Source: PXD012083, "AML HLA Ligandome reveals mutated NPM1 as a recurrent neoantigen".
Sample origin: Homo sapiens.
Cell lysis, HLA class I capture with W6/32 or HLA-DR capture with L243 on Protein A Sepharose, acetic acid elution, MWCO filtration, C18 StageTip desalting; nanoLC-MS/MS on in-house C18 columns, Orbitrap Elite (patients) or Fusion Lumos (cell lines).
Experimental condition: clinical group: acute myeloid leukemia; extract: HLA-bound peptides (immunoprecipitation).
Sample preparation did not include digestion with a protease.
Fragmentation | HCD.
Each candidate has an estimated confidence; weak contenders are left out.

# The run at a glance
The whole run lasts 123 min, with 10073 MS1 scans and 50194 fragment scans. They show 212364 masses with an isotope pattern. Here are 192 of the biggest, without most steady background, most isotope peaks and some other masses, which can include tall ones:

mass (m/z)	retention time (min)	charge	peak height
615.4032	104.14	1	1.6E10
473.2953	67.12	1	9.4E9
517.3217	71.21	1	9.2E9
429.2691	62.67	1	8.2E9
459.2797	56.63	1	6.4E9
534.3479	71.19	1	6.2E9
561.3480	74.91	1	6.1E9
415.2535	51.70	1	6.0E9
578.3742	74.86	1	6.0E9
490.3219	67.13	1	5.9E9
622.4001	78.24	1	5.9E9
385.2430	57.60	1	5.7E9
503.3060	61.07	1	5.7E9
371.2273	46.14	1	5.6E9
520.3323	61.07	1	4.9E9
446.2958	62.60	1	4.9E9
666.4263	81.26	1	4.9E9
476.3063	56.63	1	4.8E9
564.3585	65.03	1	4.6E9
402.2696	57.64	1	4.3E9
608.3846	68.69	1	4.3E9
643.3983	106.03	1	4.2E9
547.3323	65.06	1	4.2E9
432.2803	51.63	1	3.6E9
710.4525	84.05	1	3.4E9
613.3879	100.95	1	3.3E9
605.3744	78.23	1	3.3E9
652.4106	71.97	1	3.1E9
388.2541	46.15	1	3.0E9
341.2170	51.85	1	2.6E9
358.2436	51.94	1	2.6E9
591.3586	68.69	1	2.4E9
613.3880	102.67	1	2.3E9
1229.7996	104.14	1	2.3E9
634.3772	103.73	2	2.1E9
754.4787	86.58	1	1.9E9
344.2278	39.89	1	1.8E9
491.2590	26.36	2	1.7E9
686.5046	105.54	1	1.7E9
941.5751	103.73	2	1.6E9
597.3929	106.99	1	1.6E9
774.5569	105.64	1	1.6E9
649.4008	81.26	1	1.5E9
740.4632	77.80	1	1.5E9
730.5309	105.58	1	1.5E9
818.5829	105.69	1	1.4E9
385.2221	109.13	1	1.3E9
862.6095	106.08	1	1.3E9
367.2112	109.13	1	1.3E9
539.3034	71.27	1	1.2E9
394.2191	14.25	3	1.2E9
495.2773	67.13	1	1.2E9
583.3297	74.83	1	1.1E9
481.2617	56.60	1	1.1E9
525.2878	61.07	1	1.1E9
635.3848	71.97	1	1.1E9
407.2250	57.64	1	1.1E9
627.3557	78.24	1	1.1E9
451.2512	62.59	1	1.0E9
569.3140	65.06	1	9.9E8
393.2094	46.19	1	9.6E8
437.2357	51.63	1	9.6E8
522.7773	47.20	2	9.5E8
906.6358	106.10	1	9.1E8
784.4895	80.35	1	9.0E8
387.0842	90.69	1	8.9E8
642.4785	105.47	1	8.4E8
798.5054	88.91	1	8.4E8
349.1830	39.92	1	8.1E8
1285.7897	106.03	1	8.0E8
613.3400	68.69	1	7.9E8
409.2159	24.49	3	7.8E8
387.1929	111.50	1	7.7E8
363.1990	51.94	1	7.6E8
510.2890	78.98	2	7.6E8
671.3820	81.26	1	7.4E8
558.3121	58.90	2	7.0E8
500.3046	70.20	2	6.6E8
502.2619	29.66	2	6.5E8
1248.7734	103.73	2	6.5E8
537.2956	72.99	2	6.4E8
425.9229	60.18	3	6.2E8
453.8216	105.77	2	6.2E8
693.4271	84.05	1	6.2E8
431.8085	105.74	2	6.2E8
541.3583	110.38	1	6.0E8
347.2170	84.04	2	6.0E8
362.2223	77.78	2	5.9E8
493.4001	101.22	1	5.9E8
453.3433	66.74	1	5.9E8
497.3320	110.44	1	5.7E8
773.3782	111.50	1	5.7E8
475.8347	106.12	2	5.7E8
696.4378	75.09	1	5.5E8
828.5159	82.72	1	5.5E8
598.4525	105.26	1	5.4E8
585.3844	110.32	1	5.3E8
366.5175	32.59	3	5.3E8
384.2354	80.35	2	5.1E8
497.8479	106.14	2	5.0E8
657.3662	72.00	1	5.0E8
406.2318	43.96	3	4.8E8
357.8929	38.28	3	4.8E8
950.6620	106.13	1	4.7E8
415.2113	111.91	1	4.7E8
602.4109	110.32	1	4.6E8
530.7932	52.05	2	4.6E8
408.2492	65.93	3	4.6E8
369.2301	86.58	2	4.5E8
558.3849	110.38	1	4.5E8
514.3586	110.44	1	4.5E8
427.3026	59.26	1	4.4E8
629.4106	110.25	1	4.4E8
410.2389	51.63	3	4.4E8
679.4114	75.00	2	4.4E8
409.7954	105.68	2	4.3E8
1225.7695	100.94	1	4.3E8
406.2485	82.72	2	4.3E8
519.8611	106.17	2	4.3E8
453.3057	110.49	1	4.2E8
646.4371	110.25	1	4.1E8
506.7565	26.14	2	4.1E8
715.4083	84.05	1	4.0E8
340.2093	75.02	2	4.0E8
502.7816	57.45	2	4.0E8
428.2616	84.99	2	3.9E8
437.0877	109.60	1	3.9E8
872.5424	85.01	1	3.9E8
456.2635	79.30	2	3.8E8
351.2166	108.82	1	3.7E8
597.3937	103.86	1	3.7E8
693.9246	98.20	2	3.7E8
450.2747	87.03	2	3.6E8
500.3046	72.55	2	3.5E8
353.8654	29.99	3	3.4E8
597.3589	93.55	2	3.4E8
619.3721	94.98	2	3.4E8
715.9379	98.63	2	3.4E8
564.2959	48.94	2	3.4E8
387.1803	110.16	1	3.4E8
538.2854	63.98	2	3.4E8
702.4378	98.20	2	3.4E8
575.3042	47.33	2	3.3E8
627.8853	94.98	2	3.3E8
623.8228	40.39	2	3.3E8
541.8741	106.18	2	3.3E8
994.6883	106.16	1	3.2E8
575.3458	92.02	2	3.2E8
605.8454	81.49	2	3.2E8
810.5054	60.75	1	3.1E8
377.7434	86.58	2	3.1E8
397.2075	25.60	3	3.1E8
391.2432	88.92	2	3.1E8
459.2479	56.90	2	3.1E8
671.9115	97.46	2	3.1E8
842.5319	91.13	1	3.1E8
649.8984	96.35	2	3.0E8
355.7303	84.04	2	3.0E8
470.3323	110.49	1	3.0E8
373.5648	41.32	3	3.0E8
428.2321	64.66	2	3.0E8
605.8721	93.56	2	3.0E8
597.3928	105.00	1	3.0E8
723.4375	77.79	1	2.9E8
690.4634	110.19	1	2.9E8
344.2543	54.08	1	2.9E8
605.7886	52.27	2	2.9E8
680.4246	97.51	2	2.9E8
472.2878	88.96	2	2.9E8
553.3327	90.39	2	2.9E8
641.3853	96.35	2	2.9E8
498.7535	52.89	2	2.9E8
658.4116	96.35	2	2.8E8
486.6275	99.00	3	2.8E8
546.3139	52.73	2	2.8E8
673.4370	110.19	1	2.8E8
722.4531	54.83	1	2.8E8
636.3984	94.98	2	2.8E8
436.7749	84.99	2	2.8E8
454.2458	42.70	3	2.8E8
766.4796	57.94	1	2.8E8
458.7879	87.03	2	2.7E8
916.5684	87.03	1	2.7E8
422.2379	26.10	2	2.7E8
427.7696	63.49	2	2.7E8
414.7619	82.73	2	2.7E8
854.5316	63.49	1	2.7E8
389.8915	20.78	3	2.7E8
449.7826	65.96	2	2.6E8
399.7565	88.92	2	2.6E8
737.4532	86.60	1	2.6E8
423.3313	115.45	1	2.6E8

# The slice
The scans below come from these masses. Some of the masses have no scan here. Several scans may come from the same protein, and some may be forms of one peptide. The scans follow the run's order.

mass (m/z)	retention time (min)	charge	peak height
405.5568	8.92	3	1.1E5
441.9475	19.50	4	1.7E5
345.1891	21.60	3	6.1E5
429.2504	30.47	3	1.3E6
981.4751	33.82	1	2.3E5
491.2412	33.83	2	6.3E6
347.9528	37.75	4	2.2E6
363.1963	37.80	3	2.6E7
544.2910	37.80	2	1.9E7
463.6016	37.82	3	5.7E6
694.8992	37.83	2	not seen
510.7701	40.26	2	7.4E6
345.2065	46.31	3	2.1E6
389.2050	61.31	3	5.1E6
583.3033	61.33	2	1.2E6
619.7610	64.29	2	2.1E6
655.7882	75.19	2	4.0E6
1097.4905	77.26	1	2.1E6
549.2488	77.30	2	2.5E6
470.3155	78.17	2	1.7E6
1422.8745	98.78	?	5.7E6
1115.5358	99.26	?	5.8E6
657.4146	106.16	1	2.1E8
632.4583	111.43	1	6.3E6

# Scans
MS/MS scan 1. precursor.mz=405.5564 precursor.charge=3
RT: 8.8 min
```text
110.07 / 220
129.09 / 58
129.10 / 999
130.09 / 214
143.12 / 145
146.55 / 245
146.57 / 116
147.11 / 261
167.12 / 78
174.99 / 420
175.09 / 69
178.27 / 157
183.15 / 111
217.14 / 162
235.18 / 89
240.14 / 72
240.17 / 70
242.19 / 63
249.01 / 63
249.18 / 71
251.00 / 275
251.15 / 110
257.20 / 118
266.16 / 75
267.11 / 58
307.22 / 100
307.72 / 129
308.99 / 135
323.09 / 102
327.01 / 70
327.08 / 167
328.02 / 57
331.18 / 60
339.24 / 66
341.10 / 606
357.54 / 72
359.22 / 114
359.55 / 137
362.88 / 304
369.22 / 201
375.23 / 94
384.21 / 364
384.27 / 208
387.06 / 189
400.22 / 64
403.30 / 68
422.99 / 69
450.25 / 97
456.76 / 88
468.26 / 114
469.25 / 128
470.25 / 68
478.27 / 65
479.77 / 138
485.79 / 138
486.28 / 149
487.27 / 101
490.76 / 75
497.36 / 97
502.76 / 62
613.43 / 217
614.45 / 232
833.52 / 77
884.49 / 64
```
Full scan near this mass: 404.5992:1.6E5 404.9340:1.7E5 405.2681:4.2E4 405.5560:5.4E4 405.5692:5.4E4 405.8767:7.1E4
Peak assignments: none
First choice: no peptide assigned

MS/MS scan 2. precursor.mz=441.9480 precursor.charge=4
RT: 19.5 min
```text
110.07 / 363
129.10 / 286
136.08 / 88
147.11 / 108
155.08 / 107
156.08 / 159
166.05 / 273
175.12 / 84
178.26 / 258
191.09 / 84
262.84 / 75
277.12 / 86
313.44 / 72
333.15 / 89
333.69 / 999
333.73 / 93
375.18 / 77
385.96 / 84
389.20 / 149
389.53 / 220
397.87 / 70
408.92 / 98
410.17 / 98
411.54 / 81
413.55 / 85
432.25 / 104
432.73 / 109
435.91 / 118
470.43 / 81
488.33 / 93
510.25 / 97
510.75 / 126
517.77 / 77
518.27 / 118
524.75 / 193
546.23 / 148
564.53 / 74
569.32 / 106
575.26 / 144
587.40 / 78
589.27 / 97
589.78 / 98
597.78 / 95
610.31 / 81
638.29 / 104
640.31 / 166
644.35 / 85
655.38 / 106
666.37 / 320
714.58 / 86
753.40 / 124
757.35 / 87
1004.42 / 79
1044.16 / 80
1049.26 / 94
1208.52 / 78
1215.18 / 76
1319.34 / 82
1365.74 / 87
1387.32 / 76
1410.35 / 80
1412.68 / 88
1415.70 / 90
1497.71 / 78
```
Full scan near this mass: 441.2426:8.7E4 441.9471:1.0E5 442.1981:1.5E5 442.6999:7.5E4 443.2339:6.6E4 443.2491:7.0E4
Peak assignments: none
First choice: not identified

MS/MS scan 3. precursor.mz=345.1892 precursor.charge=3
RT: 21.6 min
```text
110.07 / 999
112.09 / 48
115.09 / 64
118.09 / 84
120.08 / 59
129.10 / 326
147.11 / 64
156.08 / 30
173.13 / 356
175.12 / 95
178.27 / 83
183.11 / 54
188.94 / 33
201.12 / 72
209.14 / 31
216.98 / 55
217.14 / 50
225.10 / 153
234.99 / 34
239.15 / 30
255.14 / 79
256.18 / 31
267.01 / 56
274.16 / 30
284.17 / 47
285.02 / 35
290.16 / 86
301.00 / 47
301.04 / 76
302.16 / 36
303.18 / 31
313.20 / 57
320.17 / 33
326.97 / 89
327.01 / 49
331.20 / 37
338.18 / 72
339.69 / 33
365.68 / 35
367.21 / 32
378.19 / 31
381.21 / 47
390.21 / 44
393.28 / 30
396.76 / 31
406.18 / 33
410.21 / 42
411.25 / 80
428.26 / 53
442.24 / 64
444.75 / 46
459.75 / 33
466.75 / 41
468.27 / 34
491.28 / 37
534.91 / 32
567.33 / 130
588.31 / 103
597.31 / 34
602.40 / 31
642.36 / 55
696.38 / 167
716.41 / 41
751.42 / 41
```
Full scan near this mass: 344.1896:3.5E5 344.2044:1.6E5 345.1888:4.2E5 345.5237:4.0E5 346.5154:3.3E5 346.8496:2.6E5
Peak assignments: 118.09 y1, 255.14 y2, 411.25 y3, 567.33 y5, 284.17 y5^2+, 696.38 y6, 225.10 b2, 338.18 b3, 390.21 b7^2+, 339.69 y6-18^2+, 320.17 b3-18, 381.21 b7-18^2+, 313.20 GVR internal, 442.24 EGVR internal, 110.07 Imm-H, 112.09 Imm-R-17
First choice: HSIEGVRHV, probability 0.99

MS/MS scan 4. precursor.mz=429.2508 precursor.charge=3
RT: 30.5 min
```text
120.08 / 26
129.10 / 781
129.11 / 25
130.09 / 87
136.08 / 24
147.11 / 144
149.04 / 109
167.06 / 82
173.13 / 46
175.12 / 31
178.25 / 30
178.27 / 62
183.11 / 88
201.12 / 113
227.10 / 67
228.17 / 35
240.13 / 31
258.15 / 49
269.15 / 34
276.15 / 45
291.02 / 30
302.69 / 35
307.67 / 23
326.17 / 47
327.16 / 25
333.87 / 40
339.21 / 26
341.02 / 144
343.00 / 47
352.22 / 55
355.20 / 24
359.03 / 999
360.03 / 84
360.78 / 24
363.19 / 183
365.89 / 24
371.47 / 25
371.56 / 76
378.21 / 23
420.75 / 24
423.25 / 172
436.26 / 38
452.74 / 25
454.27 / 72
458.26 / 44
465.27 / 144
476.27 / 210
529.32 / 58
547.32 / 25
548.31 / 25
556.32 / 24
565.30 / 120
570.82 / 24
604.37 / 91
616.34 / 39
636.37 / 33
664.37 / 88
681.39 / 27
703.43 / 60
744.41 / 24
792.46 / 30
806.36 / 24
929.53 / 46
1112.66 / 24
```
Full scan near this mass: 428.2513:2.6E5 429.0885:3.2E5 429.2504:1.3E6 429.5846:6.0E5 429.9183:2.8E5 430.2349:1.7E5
Peak assignments: 147.11 y1, 276.15 y2, 363.19 y3, 476.27 y4, 604.37 y5, 302.69 y5^2+, 703.43 y6, 352.22 y6^2+, 929.53 y8, 465.27 y8^2+, 529.32 y9^2+, 454.27 b4, 129.10 y1-18, 130.09 y1-17, 258.15 y2-18, 458.26 y4-18, 339.21 b3-18, 436.26 b4-18, 565.30 b5-18, 664.37 b6-18, 792.46 b7-18, 201.12 a2, 423.25 p-18^3+, 326.17 PEV internal
First choice: EVKPEVKISEK, probability 0.99

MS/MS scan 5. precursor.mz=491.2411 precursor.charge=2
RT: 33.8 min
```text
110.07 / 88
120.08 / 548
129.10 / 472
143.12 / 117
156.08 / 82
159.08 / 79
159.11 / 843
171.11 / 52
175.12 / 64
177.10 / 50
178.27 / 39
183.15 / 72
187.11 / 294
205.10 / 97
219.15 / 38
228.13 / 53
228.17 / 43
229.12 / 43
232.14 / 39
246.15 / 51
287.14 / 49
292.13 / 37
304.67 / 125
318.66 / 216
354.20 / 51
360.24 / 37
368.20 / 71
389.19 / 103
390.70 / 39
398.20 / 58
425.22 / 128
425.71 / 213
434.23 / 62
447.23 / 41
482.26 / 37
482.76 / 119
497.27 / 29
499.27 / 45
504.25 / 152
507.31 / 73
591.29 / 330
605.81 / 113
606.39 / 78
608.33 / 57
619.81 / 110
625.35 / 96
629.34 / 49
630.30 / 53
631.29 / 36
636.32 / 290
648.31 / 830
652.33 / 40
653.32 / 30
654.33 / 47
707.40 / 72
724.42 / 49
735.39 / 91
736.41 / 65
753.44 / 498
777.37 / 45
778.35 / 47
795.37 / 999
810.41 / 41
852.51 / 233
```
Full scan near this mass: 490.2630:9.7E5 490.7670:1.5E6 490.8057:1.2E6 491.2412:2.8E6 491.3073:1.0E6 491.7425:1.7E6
Peak assignments: 175.12 y1, 232.14 y2, 447.23 y4, 504.25 y5, 591.29 y6, 648.31 y7, 795.37 y8, 398.20 y8^2+, 187.11 b2, 287.14 y6-18^2+, 630.30 y7-18, 777.37 y8-18, 778.35 y8-17, 389.19 y8-18^2+, 631.29 b7-18, 159.11 a2, 159.08 TG internal, 177.10 FG-28 internal, 205.10 FG internal, 292.13 FGS internal, 120.08 Imm-F
First choice: SVFGSGNTGR, probability 0.99

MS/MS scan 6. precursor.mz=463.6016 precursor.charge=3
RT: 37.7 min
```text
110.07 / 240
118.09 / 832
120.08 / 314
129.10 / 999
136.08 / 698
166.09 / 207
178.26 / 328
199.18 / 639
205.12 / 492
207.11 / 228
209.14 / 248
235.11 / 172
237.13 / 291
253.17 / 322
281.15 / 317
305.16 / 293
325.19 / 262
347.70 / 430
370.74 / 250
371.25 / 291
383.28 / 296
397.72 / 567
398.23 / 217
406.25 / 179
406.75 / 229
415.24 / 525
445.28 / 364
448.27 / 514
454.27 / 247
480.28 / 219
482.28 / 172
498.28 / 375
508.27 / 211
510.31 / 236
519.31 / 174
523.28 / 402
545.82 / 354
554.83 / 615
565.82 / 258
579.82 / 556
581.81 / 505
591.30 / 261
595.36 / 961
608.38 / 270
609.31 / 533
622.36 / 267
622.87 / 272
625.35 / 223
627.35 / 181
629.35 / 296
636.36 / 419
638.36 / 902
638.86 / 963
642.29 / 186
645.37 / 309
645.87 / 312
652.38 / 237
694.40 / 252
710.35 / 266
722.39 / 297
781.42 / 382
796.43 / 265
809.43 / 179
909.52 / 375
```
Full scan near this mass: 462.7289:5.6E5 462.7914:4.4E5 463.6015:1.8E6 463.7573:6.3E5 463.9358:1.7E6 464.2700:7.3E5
Peak assignments: 118.09 y1, 281.15 y2, 480.28 y4, 608.38 y5, 397.72 y7^2+, 581.81 y10^2+, 638.36 y11^2+, 383.28 b3, 595.36 b5, 652.38 b6, 781.42 b7, 909.52 b8, 519.31 b9^2+, 554.83 b10^2+, 636.36 b11^2+, 629.35 y11-18^2+, 510.31 b9-18^2+, 545.82 b10-18^2+, 627.35 b11-18^2+, 199.18 a2, 207.11 AY-28 internal, 235.11 AY internal, 136.08 Imm-Y, 638.86 y11^2+ iso1
First choice: LIRPDGEKKAYV, probability 0.99

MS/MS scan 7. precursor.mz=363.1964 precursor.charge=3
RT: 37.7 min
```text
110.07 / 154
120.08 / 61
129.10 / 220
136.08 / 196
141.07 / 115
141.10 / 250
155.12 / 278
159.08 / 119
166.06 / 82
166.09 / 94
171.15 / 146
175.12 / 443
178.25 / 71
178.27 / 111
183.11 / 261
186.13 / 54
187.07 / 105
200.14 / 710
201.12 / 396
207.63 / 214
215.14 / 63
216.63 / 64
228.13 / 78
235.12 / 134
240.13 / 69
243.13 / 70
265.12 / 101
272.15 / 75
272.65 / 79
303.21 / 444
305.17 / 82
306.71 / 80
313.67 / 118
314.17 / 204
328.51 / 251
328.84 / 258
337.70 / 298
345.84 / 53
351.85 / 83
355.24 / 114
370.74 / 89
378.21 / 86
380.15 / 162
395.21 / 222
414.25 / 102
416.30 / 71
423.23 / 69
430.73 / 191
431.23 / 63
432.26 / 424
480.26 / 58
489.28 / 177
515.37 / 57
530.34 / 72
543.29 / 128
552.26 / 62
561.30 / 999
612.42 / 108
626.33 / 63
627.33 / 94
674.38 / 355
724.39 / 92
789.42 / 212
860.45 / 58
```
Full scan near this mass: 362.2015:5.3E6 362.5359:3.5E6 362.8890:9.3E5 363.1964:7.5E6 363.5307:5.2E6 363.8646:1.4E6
Peak assignments: 175.12 y1, 303.21 y2, 432.26 y3, 216.63 y3^2+, 561.30 y4, 674.38 y5, 337.70 y5^2+, 789.42 y6, 395.21 y6^2+, 860.45 y7, 430.73 y7^2+, 228.13 b2, 414.25 y3-18, 207.63 y3-18^2+, 543.29 y4-18, 272.15 y4-18^2+, 200.14 a2, 159.08 AD-28 internal, 187.07 AD internal, 215.14 IE-28 internal, 243.13 IE internal
First choice: NIADIEEKR, probability 0.99

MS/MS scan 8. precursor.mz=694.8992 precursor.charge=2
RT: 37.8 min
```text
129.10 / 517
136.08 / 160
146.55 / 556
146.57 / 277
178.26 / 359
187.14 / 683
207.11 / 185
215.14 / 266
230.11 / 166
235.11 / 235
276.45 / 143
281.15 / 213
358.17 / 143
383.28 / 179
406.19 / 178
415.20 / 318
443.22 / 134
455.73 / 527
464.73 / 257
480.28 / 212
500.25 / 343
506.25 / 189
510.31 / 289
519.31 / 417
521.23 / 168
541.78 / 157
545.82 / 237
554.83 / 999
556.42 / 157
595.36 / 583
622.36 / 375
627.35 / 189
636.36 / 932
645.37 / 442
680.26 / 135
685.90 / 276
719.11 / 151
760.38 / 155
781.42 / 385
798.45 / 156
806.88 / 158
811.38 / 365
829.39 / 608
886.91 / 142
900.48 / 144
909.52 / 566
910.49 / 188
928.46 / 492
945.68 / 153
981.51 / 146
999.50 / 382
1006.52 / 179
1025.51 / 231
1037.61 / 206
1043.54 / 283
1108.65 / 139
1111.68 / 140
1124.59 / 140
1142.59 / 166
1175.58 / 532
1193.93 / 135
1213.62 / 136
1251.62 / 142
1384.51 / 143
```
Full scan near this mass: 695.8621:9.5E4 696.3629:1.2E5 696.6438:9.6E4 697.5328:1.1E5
Same neutral mass as scan 6, at another charge and at about the same time. The peaks in common include scan 6's b5, b7, b8, b9^2+, b10^2+, b11^2+, y2 and y4.
Peak assignments: 281.15 y2, 480.28 y4, 1006.52 y9, 383.28 b3, 595.36 b5, 781.42 b7, 909.52 b8, 1037.61 b9, 519.31 b9^2+, 1108.65 b10, 554.83 b10^2+, 636.36 b11^2+, 510.31 b9-18^2+, 545.82 b10-18^2+, 627.35 b11-18^2+, 685.90 p-18^2+, 136.08 Imm-Y
First choice: LIRPDGEKKAYV, probability 0.99

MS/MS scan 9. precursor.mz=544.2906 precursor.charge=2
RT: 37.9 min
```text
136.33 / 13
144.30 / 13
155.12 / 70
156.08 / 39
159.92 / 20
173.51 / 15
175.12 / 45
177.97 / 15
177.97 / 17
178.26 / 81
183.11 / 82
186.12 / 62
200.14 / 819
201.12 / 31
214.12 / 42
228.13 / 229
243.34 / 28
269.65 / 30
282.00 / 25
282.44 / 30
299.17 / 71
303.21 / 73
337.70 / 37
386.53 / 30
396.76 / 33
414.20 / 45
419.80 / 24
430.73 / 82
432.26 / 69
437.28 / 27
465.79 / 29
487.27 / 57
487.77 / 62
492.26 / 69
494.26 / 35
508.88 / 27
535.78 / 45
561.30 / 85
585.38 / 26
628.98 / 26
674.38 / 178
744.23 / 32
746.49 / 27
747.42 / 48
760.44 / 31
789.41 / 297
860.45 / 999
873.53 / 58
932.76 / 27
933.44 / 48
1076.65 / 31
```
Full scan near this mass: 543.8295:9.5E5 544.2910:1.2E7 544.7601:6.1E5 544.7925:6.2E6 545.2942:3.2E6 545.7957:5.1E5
The same neutral mass as scan 7, at another charge and at about the same time. Recurring here: that scan's y2, y3, y4, y5, y5^2+, y6, y7 and y7^2+.
Peak assignments: 175.12 y1, 303.21 y2, 432.26 y3, 561.30 y4, 674.38 y5, 337.70 y5^2+, 789.41 y6, 860.45 y7, 430.73 y7^2+, 487.27 y8^2+, 228.13 b2, 299.17 b3, 414.20 b4, 200.14 a2, 535.78 p-17^2+, 487.77 y8^2+ iso1
First choice: NIADIEEKR, probability 0.99

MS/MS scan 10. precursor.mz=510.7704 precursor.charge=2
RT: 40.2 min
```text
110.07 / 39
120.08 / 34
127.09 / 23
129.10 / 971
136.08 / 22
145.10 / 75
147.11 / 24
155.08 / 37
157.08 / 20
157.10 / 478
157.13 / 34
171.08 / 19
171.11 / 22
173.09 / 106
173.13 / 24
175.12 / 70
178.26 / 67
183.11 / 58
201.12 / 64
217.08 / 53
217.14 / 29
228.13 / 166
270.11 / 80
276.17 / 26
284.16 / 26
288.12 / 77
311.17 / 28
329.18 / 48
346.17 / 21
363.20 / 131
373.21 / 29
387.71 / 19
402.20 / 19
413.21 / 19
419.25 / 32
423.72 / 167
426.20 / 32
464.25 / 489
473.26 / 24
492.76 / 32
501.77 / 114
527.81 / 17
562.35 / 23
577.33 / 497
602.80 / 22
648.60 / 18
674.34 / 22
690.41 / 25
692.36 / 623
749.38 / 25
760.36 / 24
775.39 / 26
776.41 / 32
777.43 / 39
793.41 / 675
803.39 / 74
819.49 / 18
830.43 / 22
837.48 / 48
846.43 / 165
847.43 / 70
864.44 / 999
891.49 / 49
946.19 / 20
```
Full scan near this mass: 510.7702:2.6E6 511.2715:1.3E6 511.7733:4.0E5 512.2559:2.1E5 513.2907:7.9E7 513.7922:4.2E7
Peak assignments: 175.12 y1, 276.17 y2, 363.20 y3, 464.25 y4, 577.33 y5, 692.36 y6, 793.41 y7, 864.44 y8, 157.10 b2, 228.13 b3, 329.18 b4, 346.17 y3-17, 775.39 y7-18, 423.72 y8-18^2+, 473.26 y9-18^2+, 311.17 b4-18, 426.20 b5-18, 129.10 a2, 501.77 p-18^2+, 145.10 AT-28 internal, 155.08 AT-18 internal, 171.11 VA internal, 173.09 AT internal, 217.08 TD internal, 270.11 ATD-18 internal, 288.12 ATD internal
First choice: GVATDITSTR, probability 0.99

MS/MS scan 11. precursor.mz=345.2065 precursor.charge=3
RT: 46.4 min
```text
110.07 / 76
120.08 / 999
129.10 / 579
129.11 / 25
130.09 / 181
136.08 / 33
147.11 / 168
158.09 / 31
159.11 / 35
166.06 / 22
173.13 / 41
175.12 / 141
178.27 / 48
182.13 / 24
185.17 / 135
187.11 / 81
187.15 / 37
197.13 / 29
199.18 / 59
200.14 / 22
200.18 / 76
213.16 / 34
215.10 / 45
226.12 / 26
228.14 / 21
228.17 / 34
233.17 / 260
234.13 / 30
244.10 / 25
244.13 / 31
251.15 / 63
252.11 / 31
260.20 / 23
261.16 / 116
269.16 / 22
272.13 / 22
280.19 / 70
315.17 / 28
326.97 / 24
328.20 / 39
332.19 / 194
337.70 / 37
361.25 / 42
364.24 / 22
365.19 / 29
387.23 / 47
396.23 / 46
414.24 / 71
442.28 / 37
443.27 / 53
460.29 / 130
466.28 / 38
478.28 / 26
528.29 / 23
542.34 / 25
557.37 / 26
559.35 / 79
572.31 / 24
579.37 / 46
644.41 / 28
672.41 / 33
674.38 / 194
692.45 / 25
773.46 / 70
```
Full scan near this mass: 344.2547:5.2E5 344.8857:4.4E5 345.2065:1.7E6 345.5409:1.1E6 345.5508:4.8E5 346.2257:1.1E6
Peak assignments: 147.11 y1, 332.19 y3, 460.29 y4, 559.35 y5, 280.19 y5^2+, 674.38 y6, 337.70 y6^2+, 261.16 b2, 773.46 b7, 387.23 b7^2+, 129.10 y1-18, 130.09 y1-17, 244.13 y2-17, 315.17 y3-17, 442.28 y4-18, 443.27 y4-17, 542.34 y5-17, 233.17 a2, 185.17 IV-28 internal, 187.11 VD-28 internal, 200.14 KA internal, 213.16 IV internal, 215.10 VD internal, 228.17 VK internal, 414.24 DVKA internal, 120.08 Imm-F
First choice: FIVDVKANK, probability 0.99

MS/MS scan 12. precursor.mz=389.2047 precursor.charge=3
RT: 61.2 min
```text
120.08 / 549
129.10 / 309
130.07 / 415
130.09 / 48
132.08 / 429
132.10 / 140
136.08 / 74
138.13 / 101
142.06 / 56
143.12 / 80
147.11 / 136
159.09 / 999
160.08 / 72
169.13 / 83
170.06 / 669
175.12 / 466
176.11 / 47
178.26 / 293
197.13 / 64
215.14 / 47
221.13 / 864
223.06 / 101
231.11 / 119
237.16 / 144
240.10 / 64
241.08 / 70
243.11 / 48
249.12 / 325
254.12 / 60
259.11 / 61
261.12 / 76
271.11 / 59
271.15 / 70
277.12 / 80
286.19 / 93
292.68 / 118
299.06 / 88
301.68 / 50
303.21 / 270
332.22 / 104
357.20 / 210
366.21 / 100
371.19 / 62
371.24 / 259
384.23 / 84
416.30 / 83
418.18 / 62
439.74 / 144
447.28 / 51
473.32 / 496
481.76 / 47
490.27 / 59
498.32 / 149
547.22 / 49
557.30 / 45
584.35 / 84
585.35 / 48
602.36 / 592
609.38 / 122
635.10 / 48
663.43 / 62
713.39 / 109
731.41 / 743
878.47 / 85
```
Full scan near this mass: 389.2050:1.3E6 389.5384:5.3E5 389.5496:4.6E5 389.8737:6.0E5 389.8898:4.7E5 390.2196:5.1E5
Peak assignments: 175.12 y1, 303.21 y2, 416.30 y3, 473.32 y4, 237.16 y4^2+, 602.36 y5, 301.68 y5^2+, 731.41 y6, 366.21 y6^2+, 878.47 y7, 439.74 y7^2+, 490.27 y8^2+, 286.19 y2-17, 584.35 y5-18, 292.68 y5-18^2+, 713.39 y6-18, 357.20 y6-18^2+, 221.13 TF-28 internal, 231.11 TF-18 internal, 249.12 TF internal, 259.11 FE-18 internal, 277.12 FE internal, 120.08 Imm-F, 159.09 Imm-W
First choice: WTFEEGIKR, probability 0.99

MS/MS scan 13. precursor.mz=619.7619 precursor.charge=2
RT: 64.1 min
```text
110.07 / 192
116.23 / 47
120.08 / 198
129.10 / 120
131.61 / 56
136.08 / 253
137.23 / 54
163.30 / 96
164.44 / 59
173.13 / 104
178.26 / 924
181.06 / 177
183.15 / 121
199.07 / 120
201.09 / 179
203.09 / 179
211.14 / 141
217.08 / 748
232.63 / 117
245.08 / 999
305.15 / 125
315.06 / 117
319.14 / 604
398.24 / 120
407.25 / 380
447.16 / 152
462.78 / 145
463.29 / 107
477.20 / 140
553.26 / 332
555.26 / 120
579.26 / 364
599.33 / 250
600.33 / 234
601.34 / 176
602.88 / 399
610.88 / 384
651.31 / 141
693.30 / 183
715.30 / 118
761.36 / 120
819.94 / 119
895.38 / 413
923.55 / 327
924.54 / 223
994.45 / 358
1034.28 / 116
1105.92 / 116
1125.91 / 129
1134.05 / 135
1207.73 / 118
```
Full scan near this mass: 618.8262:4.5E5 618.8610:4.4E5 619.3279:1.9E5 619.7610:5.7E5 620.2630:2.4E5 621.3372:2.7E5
Peak assignments: 319.14 y2, 579.26 y4, 693.30 y5, 895.38 y7, 994.45 y8, 245.08 b2, 447.16 b4, 217.08 a2, 110.07 Imm-H, 136.08 Imm-Y
First choice: DEVCVNPYHY, probability 0.99

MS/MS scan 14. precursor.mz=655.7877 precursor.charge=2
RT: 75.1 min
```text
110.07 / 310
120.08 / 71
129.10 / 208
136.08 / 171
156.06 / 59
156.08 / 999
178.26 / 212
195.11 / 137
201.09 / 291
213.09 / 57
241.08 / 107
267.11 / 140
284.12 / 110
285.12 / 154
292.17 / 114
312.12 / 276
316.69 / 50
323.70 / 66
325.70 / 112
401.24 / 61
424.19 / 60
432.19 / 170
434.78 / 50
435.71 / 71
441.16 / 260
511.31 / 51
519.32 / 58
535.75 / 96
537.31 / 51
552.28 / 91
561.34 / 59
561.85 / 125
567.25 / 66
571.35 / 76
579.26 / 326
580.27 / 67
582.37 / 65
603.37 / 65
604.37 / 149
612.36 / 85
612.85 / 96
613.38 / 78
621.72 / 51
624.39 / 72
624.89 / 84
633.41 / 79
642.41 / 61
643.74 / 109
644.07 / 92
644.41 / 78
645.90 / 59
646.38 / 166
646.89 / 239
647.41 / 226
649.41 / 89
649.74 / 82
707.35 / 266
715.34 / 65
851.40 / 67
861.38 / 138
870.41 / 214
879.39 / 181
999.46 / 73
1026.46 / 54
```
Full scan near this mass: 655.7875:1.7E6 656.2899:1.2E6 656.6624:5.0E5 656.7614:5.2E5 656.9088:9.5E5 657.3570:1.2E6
Peak assignments: 156.08 y1, 285.12 y2, 432.19 y3, 579.26 y4, 707.35 y5, 870.41 y6, 435.71 y6^2+, 999.46 y7, 535.75 y8^2+, 241.08 b2, 312.12 b3, 441.16 b4, 879.39 b7, 1026.46 b8, 267.11 y2-18, 861.38 b7-18, 213.09 a2, 284.12 a3, 851.40 a7, 201.09 EA internal, 292.17 YK internal, 424.19 FFE internal, 552.28 KFFE internal, 110.07 Imm-H, 120.08 Imm-F, 136.08 Imm-Y
First choice: (pyro)-QEAEYKFFEH, probability 0.99

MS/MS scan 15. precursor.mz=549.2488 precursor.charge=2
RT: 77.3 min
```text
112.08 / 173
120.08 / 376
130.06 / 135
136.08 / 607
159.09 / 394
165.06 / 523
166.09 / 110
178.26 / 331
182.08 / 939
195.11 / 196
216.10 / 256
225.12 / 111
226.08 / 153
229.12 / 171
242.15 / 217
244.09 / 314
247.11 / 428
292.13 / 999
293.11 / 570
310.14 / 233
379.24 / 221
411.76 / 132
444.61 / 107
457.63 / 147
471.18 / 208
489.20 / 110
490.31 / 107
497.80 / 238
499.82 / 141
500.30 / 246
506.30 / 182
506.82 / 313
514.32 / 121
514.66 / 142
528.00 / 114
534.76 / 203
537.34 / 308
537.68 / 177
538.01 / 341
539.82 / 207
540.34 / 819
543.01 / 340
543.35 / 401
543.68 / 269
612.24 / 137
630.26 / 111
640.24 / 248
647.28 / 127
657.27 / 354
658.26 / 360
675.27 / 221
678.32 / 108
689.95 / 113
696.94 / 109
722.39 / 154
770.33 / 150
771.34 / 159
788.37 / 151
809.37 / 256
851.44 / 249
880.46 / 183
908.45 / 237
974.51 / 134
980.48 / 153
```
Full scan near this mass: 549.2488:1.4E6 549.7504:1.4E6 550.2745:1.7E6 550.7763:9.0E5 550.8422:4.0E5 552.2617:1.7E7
Peak assignments: 182.08 y1, 310.14 y2, 244.09 b2, 489.20 b5, 675.27 b6, 292.13 y2-18, 293.11 y2-17, 226.08 b2-18, 471.18 b5-18, 657.27 b6-18, 216.10 a2, 647.28 a6, 136.08 Imm-Y, 159.09 Imm-W
First choice: NESGTWIQY, probability 0.99

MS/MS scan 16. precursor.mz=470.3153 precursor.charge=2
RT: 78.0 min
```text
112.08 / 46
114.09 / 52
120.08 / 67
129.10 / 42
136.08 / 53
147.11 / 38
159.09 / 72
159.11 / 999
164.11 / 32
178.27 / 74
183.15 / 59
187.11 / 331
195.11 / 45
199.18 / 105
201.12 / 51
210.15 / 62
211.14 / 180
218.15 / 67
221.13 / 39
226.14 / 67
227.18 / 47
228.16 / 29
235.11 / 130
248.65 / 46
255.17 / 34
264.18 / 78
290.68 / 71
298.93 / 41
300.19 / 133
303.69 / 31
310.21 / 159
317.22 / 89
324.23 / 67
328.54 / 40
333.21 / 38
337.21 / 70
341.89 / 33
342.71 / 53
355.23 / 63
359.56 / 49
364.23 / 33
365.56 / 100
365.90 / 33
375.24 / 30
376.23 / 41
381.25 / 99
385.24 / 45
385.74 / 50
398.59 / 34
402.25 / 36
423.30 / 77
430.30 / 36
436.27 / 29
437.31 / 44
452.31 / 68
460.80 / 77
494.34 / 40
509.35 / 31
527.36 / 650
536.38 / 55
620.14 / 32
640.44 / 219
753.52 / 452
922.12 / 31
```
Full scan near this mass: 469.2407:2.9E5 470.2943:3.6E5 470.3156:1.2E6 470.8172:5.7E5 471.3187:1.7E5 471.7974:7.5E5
Peak assignments: 147.11 y1, 218.15 y2, 317.22 y3, 430.30 y4, 527.36 y5, 264.18 y5^2+, 640.44 y6, 753.52 y7, 187.11 b2, 300.19 b3, 129.10 y1-18, 201.12 y2-17, 159.11 a2, 183.15 LP-28 internal, 199.18 LL-28 internal, 211.14 LP internal, 227.18 LL internal, 310.21 PLV internal, 324.23 LLP internal, 381.25 PLVA internal, 423.30 VLLP internal, 437.31 LLPL internal
First choice: SVLLPLVAK, probability 0.99

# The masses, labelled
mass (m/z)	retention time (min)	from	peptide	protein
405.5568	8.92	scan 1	unlabelled	-
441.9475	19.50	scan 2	unlabelled	-
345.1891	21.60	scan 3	HSIEGVRHV	PRPF39
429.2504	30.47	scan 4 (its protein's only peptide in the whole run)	EVKPEVKISEK	EIF3J (rests on one peptide)
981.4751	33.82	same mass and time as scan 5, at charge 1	SVFGSGNTGR	NUP214
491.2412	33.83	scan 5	SVFGSGNTGR	NUP214
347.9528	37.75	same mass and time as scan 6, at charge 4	LIRPDGEKKAYV	RPL23A
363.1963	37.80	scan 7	NIADIEEKR	NCF4
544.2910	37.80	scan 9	NIADIEEKR	NCF4
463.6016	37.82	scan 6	LIRPDGEKKAYV	RPL23A
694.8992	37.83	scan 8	LIRPDGEKKAYV	RPL23A
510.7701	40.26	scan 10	GVATDITSTR	ZC3HAV1
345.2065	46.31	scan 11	FIVDVKANK	RPL23A
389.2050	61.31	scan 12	WTFEEGIKR	PRPF39
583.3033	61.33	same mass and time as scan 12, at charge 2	WTFEEGIKR	PRPF39
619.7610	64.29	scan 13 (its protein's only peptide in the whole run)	DEVCVNPYHY	SMAD2 (or a close relative) (rests on one peptide)
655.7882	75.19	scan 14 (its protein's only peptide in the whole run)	(pyro)-QEAEYKFFEH	MRC2 (rests on one peptide)
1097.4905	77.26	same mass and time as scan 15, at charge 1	NESGTWIQY	ZC3HAV1
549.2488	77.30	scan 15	NESGTWIQY	ZC3HAV1
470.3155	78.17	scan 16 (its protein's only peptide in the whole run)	SVLLPLVAK	NUDT7 (rests on one peptide)
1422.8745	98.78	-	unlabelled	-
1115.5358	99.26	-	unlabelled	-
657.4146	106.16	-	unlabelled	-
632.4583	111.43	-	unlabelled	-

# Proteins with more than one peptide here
- Scans 3 and 12: 2 peptides of Pre-mRNA-processing factor 39 (PRPF39, Q86UA1). These scans cover residues 332-340 and 400-408 of its 669 residues.
- Scans 6, 8 and 11: 2 peptides of Large ribosomal subunit protein uL23 (RPL23A, P62750). These scans cover residues 98-106 and 127-138 of its 156 residues.
- Scans 10 and 15: 2 peptides of Zinc finger CCCH-type antiviral protein 1 (ZC3HAV1, Q7Z2W4). These scans cover residues 434-443 and 613-621 of its 902 residues.